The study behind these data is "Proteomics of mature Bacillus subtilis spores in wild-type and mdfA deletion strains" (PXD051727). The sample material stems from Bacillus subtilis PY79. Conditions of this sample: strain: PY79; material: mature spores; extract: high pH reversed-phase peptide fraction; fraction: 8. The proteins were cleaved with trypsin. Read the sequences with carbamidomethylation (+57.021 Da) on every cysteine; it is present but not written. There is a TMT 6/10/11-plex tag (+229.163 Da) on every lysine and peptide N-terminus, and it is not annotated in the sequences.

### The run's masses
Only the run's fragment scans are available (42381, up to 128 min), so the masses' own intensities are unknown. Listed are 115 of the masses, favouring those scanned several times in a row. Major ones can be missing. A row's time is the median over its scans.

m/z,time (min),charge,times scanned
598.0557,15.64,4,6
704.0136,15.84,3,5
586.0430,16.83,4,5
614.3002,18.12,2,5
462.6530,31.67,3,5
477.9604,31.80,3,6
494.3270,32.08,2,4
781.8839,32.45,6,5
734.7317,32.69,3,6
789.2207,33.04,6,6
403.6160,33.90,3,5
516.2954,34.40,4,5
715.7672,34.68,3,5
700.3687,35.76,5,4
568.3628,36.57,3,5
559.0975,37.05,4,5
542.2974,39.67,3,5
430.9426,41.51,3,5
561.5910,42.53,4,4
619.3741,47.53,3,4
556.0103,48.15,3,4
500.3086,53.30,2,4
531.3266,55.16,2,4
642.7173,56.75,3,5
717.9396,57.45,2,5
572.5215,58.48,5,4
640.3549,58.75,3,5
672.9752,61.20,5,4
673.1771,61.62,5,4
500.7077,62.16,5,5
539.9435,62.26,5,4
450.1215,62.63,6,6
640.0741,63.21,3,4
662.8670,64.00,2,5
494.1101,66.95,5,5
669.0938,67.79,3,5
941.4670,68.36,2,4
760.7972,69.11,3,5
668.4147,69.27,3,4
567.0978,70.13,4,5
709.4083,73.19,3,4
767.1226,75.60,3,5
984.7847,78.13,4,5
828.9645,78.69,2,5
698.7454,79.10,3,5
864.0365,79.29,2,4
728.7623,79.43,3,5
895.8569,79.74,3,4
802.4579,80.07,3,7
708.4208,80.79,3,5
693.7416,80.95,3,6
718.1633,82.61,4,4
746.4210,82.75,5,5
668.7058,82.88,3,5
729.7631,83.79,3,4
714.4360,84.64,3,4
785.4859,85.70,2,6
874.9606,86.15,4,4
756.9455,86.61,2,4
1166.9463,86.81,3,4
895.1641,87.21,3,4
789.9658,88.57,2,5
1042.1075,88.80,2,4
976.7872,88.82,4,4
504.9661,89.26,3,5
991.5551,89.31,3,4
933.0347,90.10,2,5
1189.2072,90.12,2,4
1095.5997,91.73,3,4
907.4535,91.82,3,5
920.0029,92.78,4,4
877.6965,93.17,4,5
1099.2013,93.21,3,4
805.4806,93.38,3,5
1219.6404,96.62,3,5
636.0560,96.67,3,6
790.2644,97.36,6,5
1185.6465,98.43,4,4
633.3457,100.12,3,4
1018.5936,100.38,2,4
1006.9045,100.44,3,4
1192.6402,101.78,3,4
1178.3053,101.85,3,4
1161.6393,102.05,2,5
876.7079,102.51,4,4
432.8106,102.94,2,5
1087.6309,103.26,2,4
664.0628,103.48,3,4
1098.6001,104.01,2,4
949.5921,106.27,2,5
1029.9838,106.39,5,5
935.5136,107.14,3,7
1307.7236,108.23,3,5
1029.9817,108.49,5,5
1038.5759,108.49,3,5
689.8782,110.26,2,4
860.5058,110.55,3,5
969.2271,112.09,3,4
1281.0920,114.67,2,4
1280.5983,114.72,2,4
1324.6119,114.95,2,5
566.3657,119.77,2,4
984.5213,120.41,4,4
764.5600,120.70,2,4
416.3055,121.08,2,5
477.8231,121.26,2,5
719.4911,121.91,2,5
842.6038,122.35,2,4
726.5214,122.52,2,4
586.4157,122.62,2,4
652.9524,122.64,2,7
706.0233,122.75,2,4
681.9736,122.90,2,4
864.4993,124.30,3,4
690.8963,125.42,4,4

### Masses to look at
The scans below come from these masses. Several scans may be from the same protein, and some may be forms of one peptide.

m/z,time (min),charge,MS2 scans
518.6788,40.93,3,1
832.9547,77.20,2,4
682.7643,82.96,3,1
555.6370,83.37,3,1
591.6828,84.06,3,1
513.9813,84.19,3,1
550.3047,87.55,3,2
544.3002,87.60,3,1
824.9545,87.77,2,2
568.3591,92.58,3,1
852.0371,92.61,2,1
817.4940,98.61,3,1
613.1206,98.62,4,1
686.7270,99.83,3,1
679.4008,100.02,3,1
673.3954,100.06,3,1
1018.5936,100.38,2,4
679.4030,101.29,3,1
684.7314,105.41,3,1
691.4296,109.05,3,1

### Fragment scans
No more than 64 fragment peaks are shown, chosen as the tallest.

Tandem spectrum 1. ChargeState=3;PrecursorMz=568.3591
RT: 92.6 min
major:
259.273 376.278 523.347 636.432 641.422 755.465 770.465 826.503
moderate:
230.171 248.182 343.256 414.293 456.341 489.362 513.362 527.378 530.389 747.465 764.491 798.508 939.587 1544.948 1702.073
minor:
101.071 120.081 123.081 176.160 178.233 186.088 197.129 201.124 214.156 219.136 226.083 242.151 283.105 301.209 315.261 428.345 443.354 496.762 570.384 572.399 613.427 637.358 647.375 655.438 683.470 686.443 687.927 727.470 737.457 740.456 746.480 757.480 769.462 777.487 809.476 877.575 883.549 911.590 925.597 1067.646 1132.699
Best candidate: LIGQNALQLFK
Conf.: 99%
Source protein: Methylthioribose-1-phosphate isomerase (mtnA, O31662)
Fragment assignments:
b5	755.465
b6	826.503
y2	523.347
b4	641.422
y1	376.278
y3	636.432
b2	456.341
intact tag	230.171
y4	764.491
b3	513.362
y4-NH3	747.465
b1	343.256
b7	939.587
a6	798.508
F immonium	120.081
y4-H2O	746.480
internal LQ	242.151
a5	727.470
y5	877.575
a4	613.427
b5-H2O	737.457
b8	1067.646
Q immonium	101.071
internal GQ	186.088
a7	911.590
a1	315.261
internal LQ-CO	214.156
b6-NH3	809.476
a2	428.345

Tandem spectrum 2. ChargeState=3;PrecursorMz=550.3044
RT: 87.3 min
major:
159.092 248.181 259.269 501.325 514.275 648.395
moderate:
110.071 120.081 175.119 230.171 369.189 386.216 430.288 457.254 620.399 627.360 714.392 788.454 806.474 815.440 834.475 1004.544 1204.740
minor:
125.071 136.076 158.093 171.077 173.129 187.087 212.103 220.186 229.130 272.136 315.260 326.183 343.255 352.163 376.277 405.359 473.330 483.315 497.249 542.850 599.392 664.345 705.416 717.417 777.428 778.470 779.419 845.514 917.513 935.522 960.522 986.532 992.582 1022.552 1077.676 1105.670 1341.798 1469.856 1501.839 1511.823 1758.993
Best candidate: LSAFWTSLGAPNR
Conf.: 99%
Source protein: Probable NADH-dependent butanol dehydrogenase 1 (yugJ, O05239)
Fragment assignments:
b4	648.395
y5	514.275
b3	501.325
W immonium	159.092
y7	714.392
y3-NH3	369.189
y6	627.360
a4	620.399
b5	834.475
y8	815.440
y3	386.216
intact tag	230.171
b7-H2O	1004.544
b2	430.288
a5	806.474
F immonium	120.081
y1	175.119
y4	457.254
a3	473.330
b1	343.255
b6-H2O	917.513
internal PN	212.103
y2-NH3	272.136
a1	315.260
b6	935.522
b3-H2O	483.315
y5-NH3	497.249
y4++	229.130
b7	1022.552
y1-NH3	158.093

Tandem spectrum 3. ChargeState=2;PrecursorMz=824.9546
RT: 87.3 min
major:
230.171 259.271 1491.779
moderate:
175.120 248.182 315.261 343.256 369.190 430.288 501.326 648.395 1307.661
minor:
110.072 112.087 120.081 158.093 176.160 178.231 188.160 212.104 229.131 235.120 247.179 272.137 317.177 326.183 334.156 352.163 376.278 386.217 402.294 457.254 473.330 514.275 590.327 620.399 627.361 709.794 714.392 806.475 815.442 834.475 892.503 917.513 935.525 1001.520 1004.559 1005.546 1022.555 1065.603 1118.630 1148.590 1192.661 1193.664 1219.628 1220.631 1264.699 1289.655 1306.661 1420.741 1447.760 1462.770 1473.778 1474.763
Same neutral mass as scan 2, at another charge and at about the same time. The peaks in common include that scan's b7, y1, y3, y4, y5, y6, y7 and y8.
Best candidate: LSAFWTSLGAPNR
Conf.: 99%
Source protein: Probable NADH-dependent butanol dehydrogenase 1 (yugJ, O05239)
Fragment assignments:
intact tag	230.171
y3-NH3	369.190
b4	648.395
b2	430.288
b3	501.326
a1	315.261
b1	343.256
y1	175.120
y8	815.442
y9	1001.520
y2-NH3	272.137
y3	386.217
b5	834.475
a4	620.399
b7	1022.555
a5	806.475
b6	935.525
b9 M+1	1193.664
b9	1192.661
y10	1148.590
a3	473.330
y5	514.275
y7	714.392
F immonium	120.081
b6-H2O	917.513
y6	627.361
a2	402.294
y12	1306.661
y1-NH3	158.093
y11	1219.628
y4	457.254
R-NH3 immonium	112.087

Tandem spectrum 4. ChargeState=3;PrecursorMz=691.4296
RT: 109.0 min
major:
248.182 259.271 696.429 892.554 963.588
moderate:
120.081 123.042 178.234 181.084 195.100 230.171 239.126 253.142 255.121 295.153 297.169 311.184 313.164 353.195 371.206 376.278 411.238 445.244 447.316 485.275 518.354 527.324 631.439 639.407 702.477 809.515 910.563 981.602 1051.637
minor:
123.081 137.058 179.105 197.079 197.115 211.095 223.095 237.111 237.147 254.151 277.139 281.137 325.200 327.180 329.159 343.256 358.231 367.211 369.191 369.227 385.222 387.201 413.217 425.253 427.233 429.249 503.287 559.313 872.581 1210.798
Best candidate: GAPAIGITAAFGLALAAK picked at isotope +1
Conf.: 99%
Source protein: Methylthioribose-1-phosphate isomerase (mtnA, O31662)
Fragment assignments:
b8-H2O	892.554
b9-H2O	963.588
b6	696.429
b8	910.563
y3	518.354
intact tag	230.171
y2	447.316
b7	809.515
y1	376.278
b5	639.407
y4	631.439
b9	981.602
y5	702.477
F immonium	120.081
y7	872.581
b2	358.231

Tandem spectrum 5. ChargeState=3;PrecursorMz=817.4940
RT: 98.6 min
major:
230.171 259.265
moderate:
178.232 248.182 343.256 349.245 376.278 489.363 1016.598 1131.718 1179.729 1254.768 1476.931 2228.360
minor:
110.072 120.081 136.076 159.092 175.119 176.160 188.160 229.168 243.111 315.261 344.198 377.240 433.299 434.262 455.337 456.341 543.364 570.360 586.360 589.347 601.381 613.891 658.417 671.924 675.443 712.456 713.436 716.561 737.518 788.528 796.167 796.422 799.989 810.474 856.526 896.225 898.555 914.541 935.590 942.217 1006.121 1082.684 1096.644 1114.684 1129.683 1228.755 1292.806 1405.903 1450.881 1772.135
Best candidate: FGPM(ox)PVSKPVFLWLK picked at isotope +1
Conf.: 95%
Source protein: 2-succinyl-5-enolpyruvyl-6-hydroxy-3-cyclohexene-1-carboxylate synthase (menD, P23970)
Fragment assignments:
intact tag	230.171
y7	1131.718
a1	349.245
y1	376.278
b8-CH4SO	1254.768
y2	489.363
y11	1772.135
W immonium	159.092
b1	377.240
y3	675.443
b10-CH4SO	1450.881
y4	788.528
y5	935.590
b2	434.262
y7-NH3	1114.684
b6-CH4SO	810.474
F immonium	120.081
internal PVF	344.198
y3-NH3	658.417

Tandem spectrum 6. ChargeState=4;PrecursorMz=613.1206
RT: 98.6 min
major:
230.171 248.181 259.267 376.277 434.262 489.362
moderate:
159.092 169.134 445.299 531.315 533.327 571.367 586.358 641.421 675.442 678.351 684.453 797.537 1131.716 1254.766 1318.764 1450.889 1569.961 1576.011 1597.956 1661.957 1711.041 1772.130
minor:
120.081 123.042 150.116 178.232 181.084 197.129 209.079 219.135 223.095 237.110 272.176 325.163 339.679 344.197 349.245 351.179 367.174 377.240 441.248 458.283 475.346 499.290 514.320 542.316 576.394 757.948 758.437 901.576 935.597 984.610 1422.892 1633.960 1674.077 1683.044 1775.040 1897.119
Best candidate: FGPM(ox)PVSKPVFLWLK
Conf.: 99%
Source protein: 2-succinyl-5-enolpyruvyl-6-hydroxy-3-cyclohexene-1-carboxylate synthase (menD, P23970)
Fragment assignments:
b2	434.262
y1	376.277
intact tag	230.171
y2	489.362
y11	1772.130
y9	1576.011
y3	675.442
b4	678.351
b8-CH4SO	1254.766
W immonium	159.092
b11-CH4SO	1597.956
internal PV-CO	169.134
b8	1318.764
y7	1131.716
internal PVSK	641.421
b11	1661.957
b10-CH4SO	1450.889
internal SK	445.299
b3	531.315
b12-CH4SO	1711.041
internal PV	197.129
F immonium	120.081
b1	377.240
b12	1775.040
y5	935.597
a11	1633.960
internal PVF	344.197
b10++	757.948
a1	349.245
b13-CH4SO	1897.119

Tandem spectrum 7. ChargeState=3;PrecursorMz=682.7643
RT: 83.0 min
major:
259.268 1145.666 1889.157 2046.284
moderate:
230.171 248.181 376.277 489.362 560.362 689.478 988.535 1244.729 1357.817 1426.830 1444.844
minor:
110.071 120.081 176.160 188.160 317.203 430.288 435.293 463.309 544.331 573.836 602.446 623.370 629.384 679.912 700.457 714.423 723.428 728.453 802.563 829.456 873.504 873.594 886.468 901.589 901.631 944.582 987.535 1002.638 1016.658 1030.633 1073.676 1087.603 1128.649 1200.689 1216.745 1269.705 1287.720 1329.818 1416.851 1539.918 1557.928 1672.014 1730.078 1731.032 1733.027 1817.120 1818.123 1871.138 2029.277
Best candidate: SLNKEDVLSILK
Conf.: 99%
Source protein: Probable NADH-dependent butanol dehydrogenase 1 (yugJ, O05239)
Fragment assignments:
b6	1145.666
prec	2046.284
intact tag	230.171
y1	376.277
b9	1444.844
b7	1244.729
b9-H2O	1426.830
b8	1357.817
y4	689.478
y2	489.362
y6	901.631
y5	802.563
y3	602.446
b10-H2O	1539.918
b5	1030.633
b1	317.203
b10	1557.928
a8	1329.818
b2	430.288
b3	544.331
a5	1002.638
y11	1730.078
a4	873.594
y7	1016.658
a9	1416.851
b4	901.589

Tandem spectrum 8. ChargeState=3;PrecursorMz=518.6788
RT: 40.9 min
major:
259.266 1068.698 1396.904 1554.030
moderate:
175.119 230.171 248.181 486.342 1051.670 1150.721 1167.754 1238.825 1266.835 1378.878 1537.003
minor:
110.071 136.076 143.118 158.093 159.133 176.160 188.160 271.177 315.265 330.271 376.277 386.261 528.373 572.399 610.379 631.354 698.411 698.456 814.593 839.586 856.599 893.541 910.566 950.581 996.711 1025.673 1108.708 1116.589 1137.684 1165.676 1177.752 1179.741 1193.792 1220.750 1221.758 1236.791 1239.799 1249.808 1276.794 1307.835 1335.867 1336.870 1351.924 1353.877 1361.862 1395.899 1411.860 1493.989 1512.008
Best candidate: KLRPDVVIR
Conf.: 99%
Source protein: 2-succinyl-5-enolpyruvyl-6-hydroxy-3-cyclohexene-1-carboxylate synthase (menD, P23970)
Fragment assignments:
prec	1554.030
b5	1068.698
intact tag	230.171
b5-NH3	1051.670
y1	175.119
b7	1266.835
y4	486.342
b6	1167.754
b6-NH3	1150.721
b7-NH3	1249.808
b3-NH3	839.586
b3	856.599
y6	698.411
y1-NH3	158.093
y2-NH3	271.177
y8-NH3	950.581

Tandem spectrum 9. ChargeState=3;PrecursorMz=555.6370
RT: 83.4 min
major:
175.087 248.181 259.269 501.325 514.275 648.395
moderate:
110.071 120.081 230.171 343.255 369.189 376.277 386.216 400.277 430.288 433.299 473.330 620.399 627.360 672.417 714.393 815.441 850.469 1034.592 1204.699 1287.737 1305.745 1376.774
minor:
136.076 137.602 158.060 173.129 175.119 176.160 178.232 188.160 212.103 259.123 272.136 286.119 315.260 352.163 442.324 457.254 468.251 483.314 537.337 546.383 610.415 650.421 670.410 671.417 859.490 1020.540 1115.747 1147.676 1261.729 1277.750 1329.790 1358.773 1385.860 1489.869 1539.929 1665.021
Relative to scan 3, this peptide measures about 15.99 Da heavier. Shared peaks include scan 3's b4, y1, y3, y4, y5, y6, y7 and y8. Moved by the same mass: that scan's b5 to 850.469.
Best candidate: LSAFW(ox)TSLGAPNR
Conf.: 90%
Source protein: Probable NADH-dependent butanol dehydrogenase 1 (yugJ, O05239)
Fragment assignments:
b4	648.395
y5	514.275
b3	501.325
intact tag	230.171
F immonium	120.081
a4	620.399
y7	714.393
y3-NH3	369.189
y6	627.360
y8	815.441
b1	343.255
a3	473.330
b2	430.288
b5	850.469
y3	386.216
y4	457.254
y1	175.119
b7-H2O	1020.540
a1	315.260
b3-H2O	483.314
y2-NH3	272.136

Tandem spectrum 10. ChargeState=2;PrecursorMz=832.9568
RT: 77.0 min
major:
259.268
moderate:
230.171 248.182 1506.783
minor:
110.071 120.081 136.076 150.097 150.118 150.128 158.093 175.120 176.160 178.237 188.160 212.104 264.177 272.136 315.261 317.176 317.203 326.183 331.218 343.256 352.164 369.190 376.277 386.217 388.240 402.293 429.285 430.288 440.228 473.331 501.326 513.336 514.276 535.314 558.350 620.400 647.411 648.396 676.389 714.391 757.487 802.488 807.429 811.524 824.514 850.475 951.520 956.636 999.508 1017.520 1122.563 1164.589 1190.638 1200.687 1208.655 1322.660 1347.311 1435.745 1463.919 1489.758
The same neutral mass as scan 9, in a different charge state, but 6 min earlier. The peaks in common include scan 9's b2, b3, b4, b5, y1, y3, y5 and y7.
Best candidate: LSAFW(ox)TSLGAPNR
Conf.: 90%
Source protein: Probable NADH-dependent butanol dehydrogenase 1 (yugJ, O05239)
Fragment assignments:
intact tag	230.171
b2	430.288
y1	175.120
b3	501.326
b1	343.256
y3-NH3	369.190
b4	648.396
y12	1322.660
a1	315.261
y9-H2O	999.508
y9	1017.520
a3	473.331
a4	620.400
F immonium	120.081
y10	1164.589
y3	386.217
y2-NH3	272.136
a2	402.293
b5	850.475
b9	1208.655
y5	514.276
y1-NH3	158.093
b6	951.520
b9-H2O	1190.638
y7	714.391
y4-NH3	440.228

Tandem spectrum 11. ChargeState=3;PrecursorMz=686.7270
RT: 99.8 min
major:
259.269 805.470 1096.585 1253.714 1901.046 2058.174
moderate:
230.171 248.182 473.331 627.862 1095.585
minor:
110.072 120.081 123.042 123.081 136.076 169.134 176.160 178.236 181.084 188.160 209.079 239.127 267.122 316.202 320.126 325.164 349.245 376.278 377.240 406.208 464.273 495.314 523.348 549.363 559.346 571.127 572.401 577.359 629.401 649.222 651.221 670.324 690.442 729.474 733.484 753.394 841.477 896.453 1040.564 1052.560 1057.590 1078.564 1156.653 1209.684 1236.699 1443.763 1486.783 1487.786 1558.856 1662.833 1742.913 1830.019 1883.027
Best candidate: no confident match

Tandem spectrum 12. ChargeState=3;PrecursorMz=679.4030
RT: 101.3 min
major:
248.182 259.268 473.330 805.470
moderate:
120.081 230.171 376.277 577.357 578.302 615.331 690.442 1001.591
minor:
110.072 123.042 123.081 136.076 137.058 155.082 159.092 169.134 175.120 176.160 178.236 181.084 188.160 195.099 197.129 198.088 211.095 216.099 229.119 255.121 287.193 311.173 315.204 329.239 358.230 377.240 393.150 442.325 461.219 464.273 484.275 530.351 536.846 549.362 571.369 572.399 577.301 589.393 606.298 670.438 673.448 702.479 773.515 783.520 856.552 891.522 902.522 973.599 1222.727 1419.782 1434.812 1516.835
Best candidate: FSILDPVNTFTVPK
Conf.: 90%
Source protein: Probable NADH-dependent butanol dehydrogenase 1 (yugJ, O05239)
Fragment assignments:
b5	805.470
y2	473.330
intact tag	230.171
y1	376.277
b3	577.357
F immonium	120.081
b4	690.442
b7	1001.591
b6	902.522
b2	464.273
y4	673.448
b1	377.240
internal PVN	311.173
a7	973.599
a3	549.362
y3	572.399

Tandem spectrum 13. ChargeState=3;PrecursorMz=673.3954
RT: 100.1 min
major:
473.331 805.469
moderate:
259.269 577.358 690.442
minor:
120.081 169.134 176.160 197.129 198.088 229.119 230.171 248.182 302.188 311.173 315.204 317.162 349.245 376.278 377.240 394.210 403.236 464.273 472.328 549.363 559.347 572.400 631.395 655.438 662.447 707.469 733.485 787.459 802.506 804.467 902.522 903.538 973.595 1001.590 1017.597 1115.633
Compared with scan 12, the neutral mass is about 18.02 Da lighter. Recurring here: that scan's b3, b4, b5, b6, b7, y1, y2 and y3. Shifted by that mass: scan 12's y4 to 655.438.
Best candidate: FSILDPVNTFT(-h2o)VPK
Conf.: 85%
Source protein: Probable NADH-dependent butanol dehydrogenase 1 (yugJ, O05239)
Fragment assignments:
y2	473.331
b5	805.469
b3	577.358
b4	690.442
intact tag	230.171
b2	464.273
y1	376.278
b7	1001.590
b6	902.522
F immonium	120.081
a3	549.363
internal PV-CO	169.134
b1	377.240
y3	572.400
y7	1017.597
a7	973.595
b5-H2O	787.459
y5	802.506
b3-H2O	559.347
internal LD	229.119
internal PV	197.129
b8	1115.633
y4	655.438
a1	349.245
internal PVN	311.173
a4	662.447

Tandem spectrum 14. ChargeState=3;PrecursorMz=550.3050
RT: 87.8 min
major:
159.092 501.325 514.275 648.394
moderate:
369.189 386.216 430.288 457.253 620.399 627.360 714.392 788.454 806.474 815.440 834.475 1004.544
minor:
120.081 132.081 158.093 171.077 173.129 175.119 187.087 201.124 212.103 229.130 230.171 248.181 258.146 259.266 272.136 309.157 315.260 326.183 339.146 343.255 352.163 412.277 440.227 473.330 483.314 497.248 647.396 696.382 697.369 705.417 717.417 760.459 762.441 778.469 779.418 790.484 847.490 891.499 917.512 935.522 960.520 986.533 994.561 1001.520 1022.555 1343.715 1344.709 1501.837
The same neutral mass as scan 3, in a different charge state and at about the same time. The peaks in common include scan 3's y1, y3, y4, y5, y6, y7, y8 and y9.
Best candidate: LSAFWTSLGAPNR
Conf.: 99%
Source protein: Probable NADH-dependent butanol dehydrogenase 1 (yugJ, O05239)
Fragment assignments:
b4	648.394
y5	514.275
b3	501.325
W immonium	159.092
y7	714.392
y3-NH3	369.189
y6	627.360
b5	834.475
a4	620.399
y8	815.440
y3	386.216
b7-H2O	1004.544
b2	430.288
a5	806.474
y4	457.253
F immonium	120.081
a3	473.330
y1	175.119
b1	343.255
b6-H2O	917.512
internal SL-CO	173.129
internal PN	212.103
intact tag	230.171
b6	935.522
b3-H2O	483.314
y2-NH3	272.136
y5-NH3	497.248
b7	1022.555
y4++	229.130
a1	315.260
y9	1001.520
internal SLG	258.146
y7-NH3	697.369
internal SL	201.124
y4-NH3	440.227
b2-H2O	412.277
y1-NH3	158.093
y7-H2O	696.382
a7	994.561

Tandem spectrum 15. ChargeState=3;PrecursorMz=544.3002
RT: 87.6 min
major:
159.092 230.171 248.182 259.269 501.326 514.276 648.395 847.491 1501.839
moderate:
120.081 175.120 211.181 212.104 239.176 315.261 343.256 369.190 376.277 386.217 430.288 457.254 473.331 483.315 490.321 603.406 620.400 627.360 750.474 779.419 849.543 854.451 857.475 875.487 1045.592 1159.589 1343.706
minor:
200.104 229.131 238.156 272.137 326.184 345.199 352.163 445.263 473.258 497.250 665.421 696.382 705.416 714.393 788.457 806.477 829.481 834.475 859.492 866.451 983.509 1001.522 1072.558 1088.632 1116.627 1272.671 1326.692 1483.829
Against scan 2, this peptide measures about 18.01 Da lighter. Shared peaks include scan 2's b5, y1, y3, y4, y4++, y5, y6 and y7.
Best candidate: LSAFWT(-h2o)SLGAPNR
Conf.: 75%
Lower-ranked matches: LSAFWTS(-h2o)LGAPNR, 15%
Localization is not certain.
Source protein: Probable NADH-dependent butanol dehydrogenase 1 (yugJ, O05239)
Fragment assignments, assuming the first:
b3	501.326
b4	648.395
y5	514.276
W immonium	159.092
intact tag	230.171
b2	430.288
y3-NH3	369.190
F immonium	120.081
y6	627.360
y3	386.217
a4	620.400
y8-H2O	779.419
a3	473.331
b1	343.256
y1	175.120
internal PN	212.104
y4	457.254
a1	315.261
b3-H2O	483.315
y7-H2O	696.382
y2-NH3	272.137
y7	714.393
a5	806.477
y9	983.509
y5-NH3	497.250
y4++	229.131
b5	834.475

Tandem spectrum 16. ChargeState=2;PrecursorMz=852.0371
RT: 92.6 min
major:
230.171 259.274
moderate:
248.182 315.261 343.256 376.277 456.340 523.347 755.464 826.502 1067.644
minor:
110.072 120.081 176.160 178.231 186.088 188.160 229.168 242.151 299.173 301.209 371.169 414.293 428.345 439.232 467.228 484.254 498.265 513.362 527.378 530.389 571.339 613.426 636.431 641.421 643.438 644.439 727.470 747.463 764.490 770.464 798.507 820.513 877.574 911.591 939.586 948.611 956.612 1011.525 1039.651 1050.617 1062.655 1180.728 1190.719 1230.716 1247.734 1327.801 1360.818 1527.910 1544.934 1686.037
Same neutral mass as scan 1, at another charge and at about the same time. Shared peaks include that scan's b6, b7, b8, y1, y2, y3, y4 and y5.
Best candidate: LIGQNALQLFK
Conf.: 99%
Source protein: Methylthioribose-1-phosphate isomerase (mtnA, O31662)
Fragment assignments:
intact tag	230.171
b1	343.256
b6	826.502
a1	315.261
y1	376.277
b5	755.464
b8	1067.644
y2	523.347
b2	456.340
y3	636.431
b7	939.586
y4	764.490
b4	641.421
y9	1247.734
y5	877.574
b3	513.362
a6	798.507
y6	948.611
a4	613.426
b9	1180.728
y10	1360.818
a2	428.345
y7	1062.655
a5	727.470
a7	911.591
y4-NH3	747.463
a8	1039.651
internal IGQ	299.173
F immonium	120.081
internal LQ	242.151
b8-NH3	1050.617
internal GQ	186.088
b10	1327.801
y8	1190.719
internal GQNA	371.169
y9-NH3	1230.716

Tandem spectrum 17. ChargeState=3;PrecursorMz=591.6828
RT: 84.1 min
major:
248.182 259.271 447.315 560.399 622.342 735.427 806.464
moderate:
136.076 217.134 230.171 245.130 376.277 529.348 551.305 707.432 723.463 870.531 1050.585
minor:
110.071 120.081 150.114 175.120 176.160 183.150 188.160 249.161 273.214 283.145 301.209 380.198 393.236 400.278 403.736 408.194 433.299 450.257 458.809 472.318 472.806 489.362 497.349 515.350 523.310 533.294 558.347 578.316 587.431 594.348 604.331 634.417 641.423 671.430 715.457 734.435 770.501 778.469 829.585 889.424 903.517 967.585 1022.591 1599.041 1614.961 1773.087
Best candidate: YGTALAPFYLAK
Conf.: 99%
Source protein: Methylthioribose-1-phosphate isomerase (mtnA, O31662)
Fragment assignments:
b6	806.464
b5	735.427
y2	447.315
b4	622.342
y3	560.399
y1	376.277
y4	723.463
intact tag	230.171
internal PF-CO	217.134
Y immonium	136.076
internal PF	245.130
b8	1050.585
b3	551.305
a5	707.432
y5	870.531
y6	967.585
a4	594.348
internal PFY	408.194
F immonium	120.081
a6	778.469
a8	1022.591
b7	903.517
b4-H2O	604.331
b1	393.236
b2	450.257
a3	523.310
b3-H2O	533.294

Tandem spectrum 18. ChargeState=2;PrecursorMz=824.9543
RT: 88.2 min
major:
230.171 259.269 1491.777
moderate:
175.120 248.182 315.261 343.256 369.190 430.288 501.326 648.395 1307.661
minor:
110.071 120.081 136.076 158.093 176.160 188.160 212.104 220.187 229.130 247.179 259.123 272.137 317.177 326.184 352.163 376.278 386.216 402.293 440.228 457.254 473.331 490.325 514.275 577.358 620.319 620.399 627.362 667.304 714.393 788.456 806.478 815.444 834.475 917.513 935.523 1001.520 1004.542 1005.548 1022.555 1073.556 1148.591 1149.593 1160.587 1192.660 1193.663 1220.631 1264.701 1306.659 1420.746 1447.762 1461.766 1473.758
Same precursor as scan 3. Recurring here: scan 3's y4, y5, y6, y7, y8, y9, y10 and y12.
Best candidate: LSAFWTSLGAPNR
Conf.: 99%
Source protein: Probable NADH-dependent butanol dehydrogenase 1 (yugJ, O05239)
Fragment assignments:
intact tag	230.171
b1	343.256
b4	648.395
a1	315.261
y3-NH3	369.190
b3	501.326
b2	430.288
y1	175.120
b5	834.475
y8	815.444
y3	386.216
y9	1001.520
a3	473.331
y2-NH3	272.137
a4	620.399
b7	1022.555
b6-H2O	917.513
b9 M+1	1193.663
y7	714.393
y5	514.275
b9	1192.660
b6	935.523
F immonium	120.081
a5	806.478
a2	402.293
y12	1306.659
y6	627.362
y10	1148.591
y4	457.254
y1-NH3	158.093
y4-NH3	440.228
b7-H2O	1004.542

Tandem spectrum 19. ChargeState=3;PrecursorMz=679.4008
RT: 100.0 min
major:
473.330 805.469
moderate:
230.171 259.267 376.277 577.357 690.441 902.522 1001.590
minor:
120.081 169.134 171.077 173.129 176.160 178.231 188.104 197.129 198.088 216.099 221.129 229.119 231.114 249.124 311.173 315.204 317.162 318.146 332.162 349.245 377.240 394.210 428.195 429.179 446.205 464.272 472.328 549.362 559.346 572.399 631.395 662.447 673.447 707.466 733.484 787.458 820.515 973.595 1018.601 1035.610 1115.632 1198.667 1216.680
The same precursor as scan 12. The peaks in common include scan 12's b4, b5, b6, b7, y1, y2, y3 and y4.
Best candidate: FSILDPVNTFTVPK
Conf.: 99%
Source protein: Probable NADH-dependent butanol dehydrogenase 1 (yugJ, O05239)
Fragment assignments:
b5	805.469
y2	473.330
b3	577.357
b7	1001.590
b4	690.441
b6	902.522
y1	376.277
intact tag	230.171
y4	673.447
b2	464.272
y3	572.399
a7	973.595
internal PVN	311.173
F immonium	120.081
internal NT	216.099
internal PV-CO	169.134
b8	1115.632
a3	549.362
b9-H2O	1198.667
b1	377.240
internal NT-H2O	198.088
b5-H2O	787.458
y5	820.515
internal TF-CO	221.129
internal TF-H2O	231.114
internal PV	197.129
internal LD	229.119
b3-H2O	559.346
internal NT-CO	188.104
internal TF	249.124
a4	662.447
a1	349.245
prec++	1018.601
y7	1035.610
b9	1216.680

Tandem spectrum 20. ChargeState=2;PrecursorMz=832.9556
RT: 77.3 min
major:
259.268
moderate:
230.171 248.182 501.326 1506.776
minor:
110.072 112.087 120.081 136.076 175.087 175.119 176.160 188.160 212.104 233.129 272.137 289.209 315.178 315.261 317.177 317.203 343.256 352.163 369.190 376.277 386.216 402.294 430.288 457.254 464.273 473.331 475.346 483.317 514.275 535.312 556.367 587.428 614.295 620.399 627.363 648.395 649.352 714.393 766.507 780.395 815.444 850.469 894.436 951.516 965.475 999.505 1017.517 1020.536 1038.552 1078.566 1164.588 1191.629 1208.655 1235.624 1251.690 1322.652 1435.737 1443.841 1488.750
Same precursor as scan 10 and at about the same time. Shared peaks include scan 10's b9, y1, y3, y5, y7, y9, y10 and y12.
Best candidate: LSAFW(ox)TSLGAPNR
Conf.: 90%
Source protein: Probable NADH-dependent butanol dehydrogenase 1 (yugJ, O05239)
Fragment assignments:
intact tag	230.171
b3	501.326
y3-NH3	369.190
b1	343.256
a1	315.261
b2	430.288
b4	648.395
y12	1322.652
y1	175.119
a3	473.331
b5	850.469
F immonium	120.081
y3	386.216
a4	620.399
y9	1017.517
y10	1164.588
y4	457.254
y9-H2O	999.505
y8	815.444
b7	1038.552
y7	714.393
b9	1208.655
y11	1235.624
b6	951.516
y2-NH3	272.137
y5	514.275
a2	402.294
b7-H2O	1020.536
y6	627.363
R-NH3 immonium	112.087
b3-H2O	483.317

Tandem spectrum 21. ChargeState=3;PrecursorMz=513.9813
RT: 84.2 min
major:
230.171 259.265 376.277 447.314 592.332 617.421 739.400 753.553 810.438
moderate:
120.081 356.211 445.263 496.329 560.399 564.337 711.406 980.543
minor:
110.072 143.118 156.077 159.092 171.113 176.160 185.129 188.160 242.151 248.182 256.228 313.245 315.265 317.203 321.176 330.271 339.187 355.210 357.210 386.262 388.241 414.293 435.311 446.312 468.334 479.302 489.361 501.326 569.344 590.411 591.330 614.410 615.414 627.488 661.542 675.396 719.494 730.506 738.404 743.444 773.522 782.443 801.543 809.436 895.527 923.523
Best candidate: SAGFFALGLAK
Conf.: 99%
Source protein: 2-succinyl-5-enolpyruvyl-6-hydroxy-3-cyclohexene-1-carboxylate synthase (menD, P23970)
Fragment assignments:
b5	739.400
b4	592.332
b6	810.438
y2	447.314
y1	376.277
intact tag	230.171
y4	617.421
F immonium	120.081
a4	564.337
a5	711.406
b8	980.543
b3	445.263
y3	560.399
a6	782.443
y5	730.506
b7	923.523
internal LG-CO	143.118
b2	388.241
b1	317.203
internal LG	171.113
y6	801.543
internal AL	185.129
a7	895.527
internal ALG	242.151

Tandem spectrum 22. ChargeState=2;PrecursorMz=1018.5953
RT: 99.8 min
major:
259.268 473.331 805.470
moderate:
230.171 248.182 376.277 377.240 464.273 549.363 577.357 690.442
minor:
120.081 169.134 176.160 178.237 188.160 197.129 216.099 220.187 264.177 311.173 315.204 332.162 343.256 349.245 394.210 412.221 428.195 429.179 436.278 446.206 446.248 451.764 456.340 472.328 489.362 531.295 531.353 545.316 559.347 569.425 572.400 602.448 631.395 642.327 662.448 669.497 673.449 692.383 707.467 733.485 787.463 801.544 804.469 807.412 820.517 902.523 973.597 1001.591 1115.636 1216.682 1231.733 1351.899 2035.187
The same neutral mass as scan 19, at another charge and at about the same time. Recurring here: scan 19's b7, b8, b9, y1, y2, y3, y4 and y5.
Best candidate: FSILDPVNTFTVPK
Conf.: 99%
Source protein: Probable NADH-dependent butanol dehydrogenase 1 (yugJ, O05239)
Fragment assignments:
b5	805.470
y2	473.331
intact tag	230.171
b2	464.273
b3	577.357
b4	690.442
y1	376.277
b1	377.240
a3	549.363
b7	1001.591
internal PVN	311.173
a1	349.245
y3	572.400
a2	436.278
b6	902.523
internal PV-CO	169.134
b3-H2O	559.347
y9	1231.733
b8	1115.636
internal PV	197.129
y4	673.449
y5	820.517
internal PVNT	412.221
internal NT	216.099
F immonium	120.081
a4	662.448
b5-H2O	787.463
a7	973.597
b9	1216.682

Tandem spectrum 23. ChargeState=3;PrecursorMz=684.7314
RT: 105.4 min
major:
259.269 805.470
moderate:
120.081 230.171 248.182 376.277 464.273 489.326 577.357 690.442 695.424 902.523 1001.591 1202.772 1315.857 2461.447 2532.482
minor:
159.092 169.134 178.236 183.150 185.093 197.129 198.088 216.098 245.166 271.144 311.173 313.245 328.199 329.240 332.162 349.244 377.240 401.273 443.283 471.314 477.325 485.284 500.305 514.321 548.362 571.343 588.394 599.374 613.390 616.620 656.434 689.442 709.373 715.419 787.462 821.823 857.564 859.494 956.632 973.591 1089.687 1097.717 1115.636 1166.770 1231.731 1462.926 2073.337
Relative to scan 12, this peptide measures about 15.99 Da heavier. Recurring here: that scan's b1, b2, b3, b4, b5, b6, b7 and y1. Moved by the same mass: scan 12's y2 to 489.326, y3 to 588.394, y4 to 689.442.
Best candidate: FSILDPVNTFTVP(ox)K
Conf.: 90%
Source protein: Probable NADH-dependent butanol dehydrogenase 1 (yugJ, O05239)
Fragment assignments:
b5	805.470
y2	489.326
intact tag	230.171
b3	577.357
b4	690.442
b6	902.523
F immonium	120.081
b7	1001.591
y1	376.277
b2	464.273
y4	689.442
a7	973.591
a1	349.244
internal PVN	311.173
y2-H2O	471.314
y3	588.394
b1	377.240
b5-H2O	787.462
y2++	245.166
b8	1115.636

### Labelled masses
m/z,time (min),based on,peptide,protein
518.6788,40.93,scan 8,KLRPDVVIR,menD
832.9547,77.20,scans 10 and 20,LSAFW(ox)TSLGAPNR,yugJ
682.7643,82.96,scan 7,SLNKEDVLSILK,yugJ
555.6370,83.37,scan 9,LSAFW(ox)TSLGAPNR,yugJ
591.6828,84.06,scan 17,YGTALAPFYLAK,mtnA
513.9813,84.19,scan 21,SAGFFALGLAK,menD
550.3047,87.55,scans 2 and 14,LSAFWTSLGAPNR,yugJ
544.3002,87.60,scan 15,LSAFWT(-h2o)SLGAPNR (site uncertain),yugJ
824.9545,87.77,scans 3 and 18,LSAFWTSLGAPNR,yugJ
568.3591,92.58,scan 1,LIGQNALQLFK,mtnA
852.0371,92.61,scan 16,LIGQNALQLFK,mtnA
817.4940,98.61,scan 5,FGPM(ox)PVSKPVFLWLK picked at isotope +1,menD
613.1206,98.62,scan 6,FGPM(ox)PVSKPVFLWLK,menD
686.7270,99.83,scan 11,unknown,-
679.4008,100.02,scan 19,FSILDPVNTFTVPK,yugJ
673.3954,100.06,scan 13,FSILDPVNTFT(-h2o)VPK,yugJ
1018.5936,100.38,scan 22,FSILDPVNTFTVPK,yugJ
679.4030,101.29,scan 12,FSILDPVNTFTVPK,yugJ
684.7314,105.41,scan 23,FSILDPVNTFTVP(ox)K,yugJ
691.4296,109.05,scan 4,GAPAIGITAAFGLALAAK picked at isotope +1,mtnA

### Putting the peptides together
- Scans 1, 4, 16 and 17: 3 peptides of Methylthioribose-1-phosphate isomerase (mtnA, O31662). These scans cover residues 52-69, 141-151 and 170-181 of its 353 residues.
- Scans 2, 3, 7, 9, 10, 12, 13, 14, 15, 18, 19, 20, 22 and 23: 3 peptides of Probable NADH-dependent butanol dehydrogenase 1 (yugJ, O05239). These scans cover residues 172-185, 332-344 and 373-384 of its 387 residues.
- Scans 5, 6, 8 and 21: 3 peptides of 2-succinyl-5-enolpyruvyl-6-hydroxy-3-cyclohexene-1-carboxylate synthase (menD, P23970). These scans cover residues 56-66 and 283-306 of its 580 residues.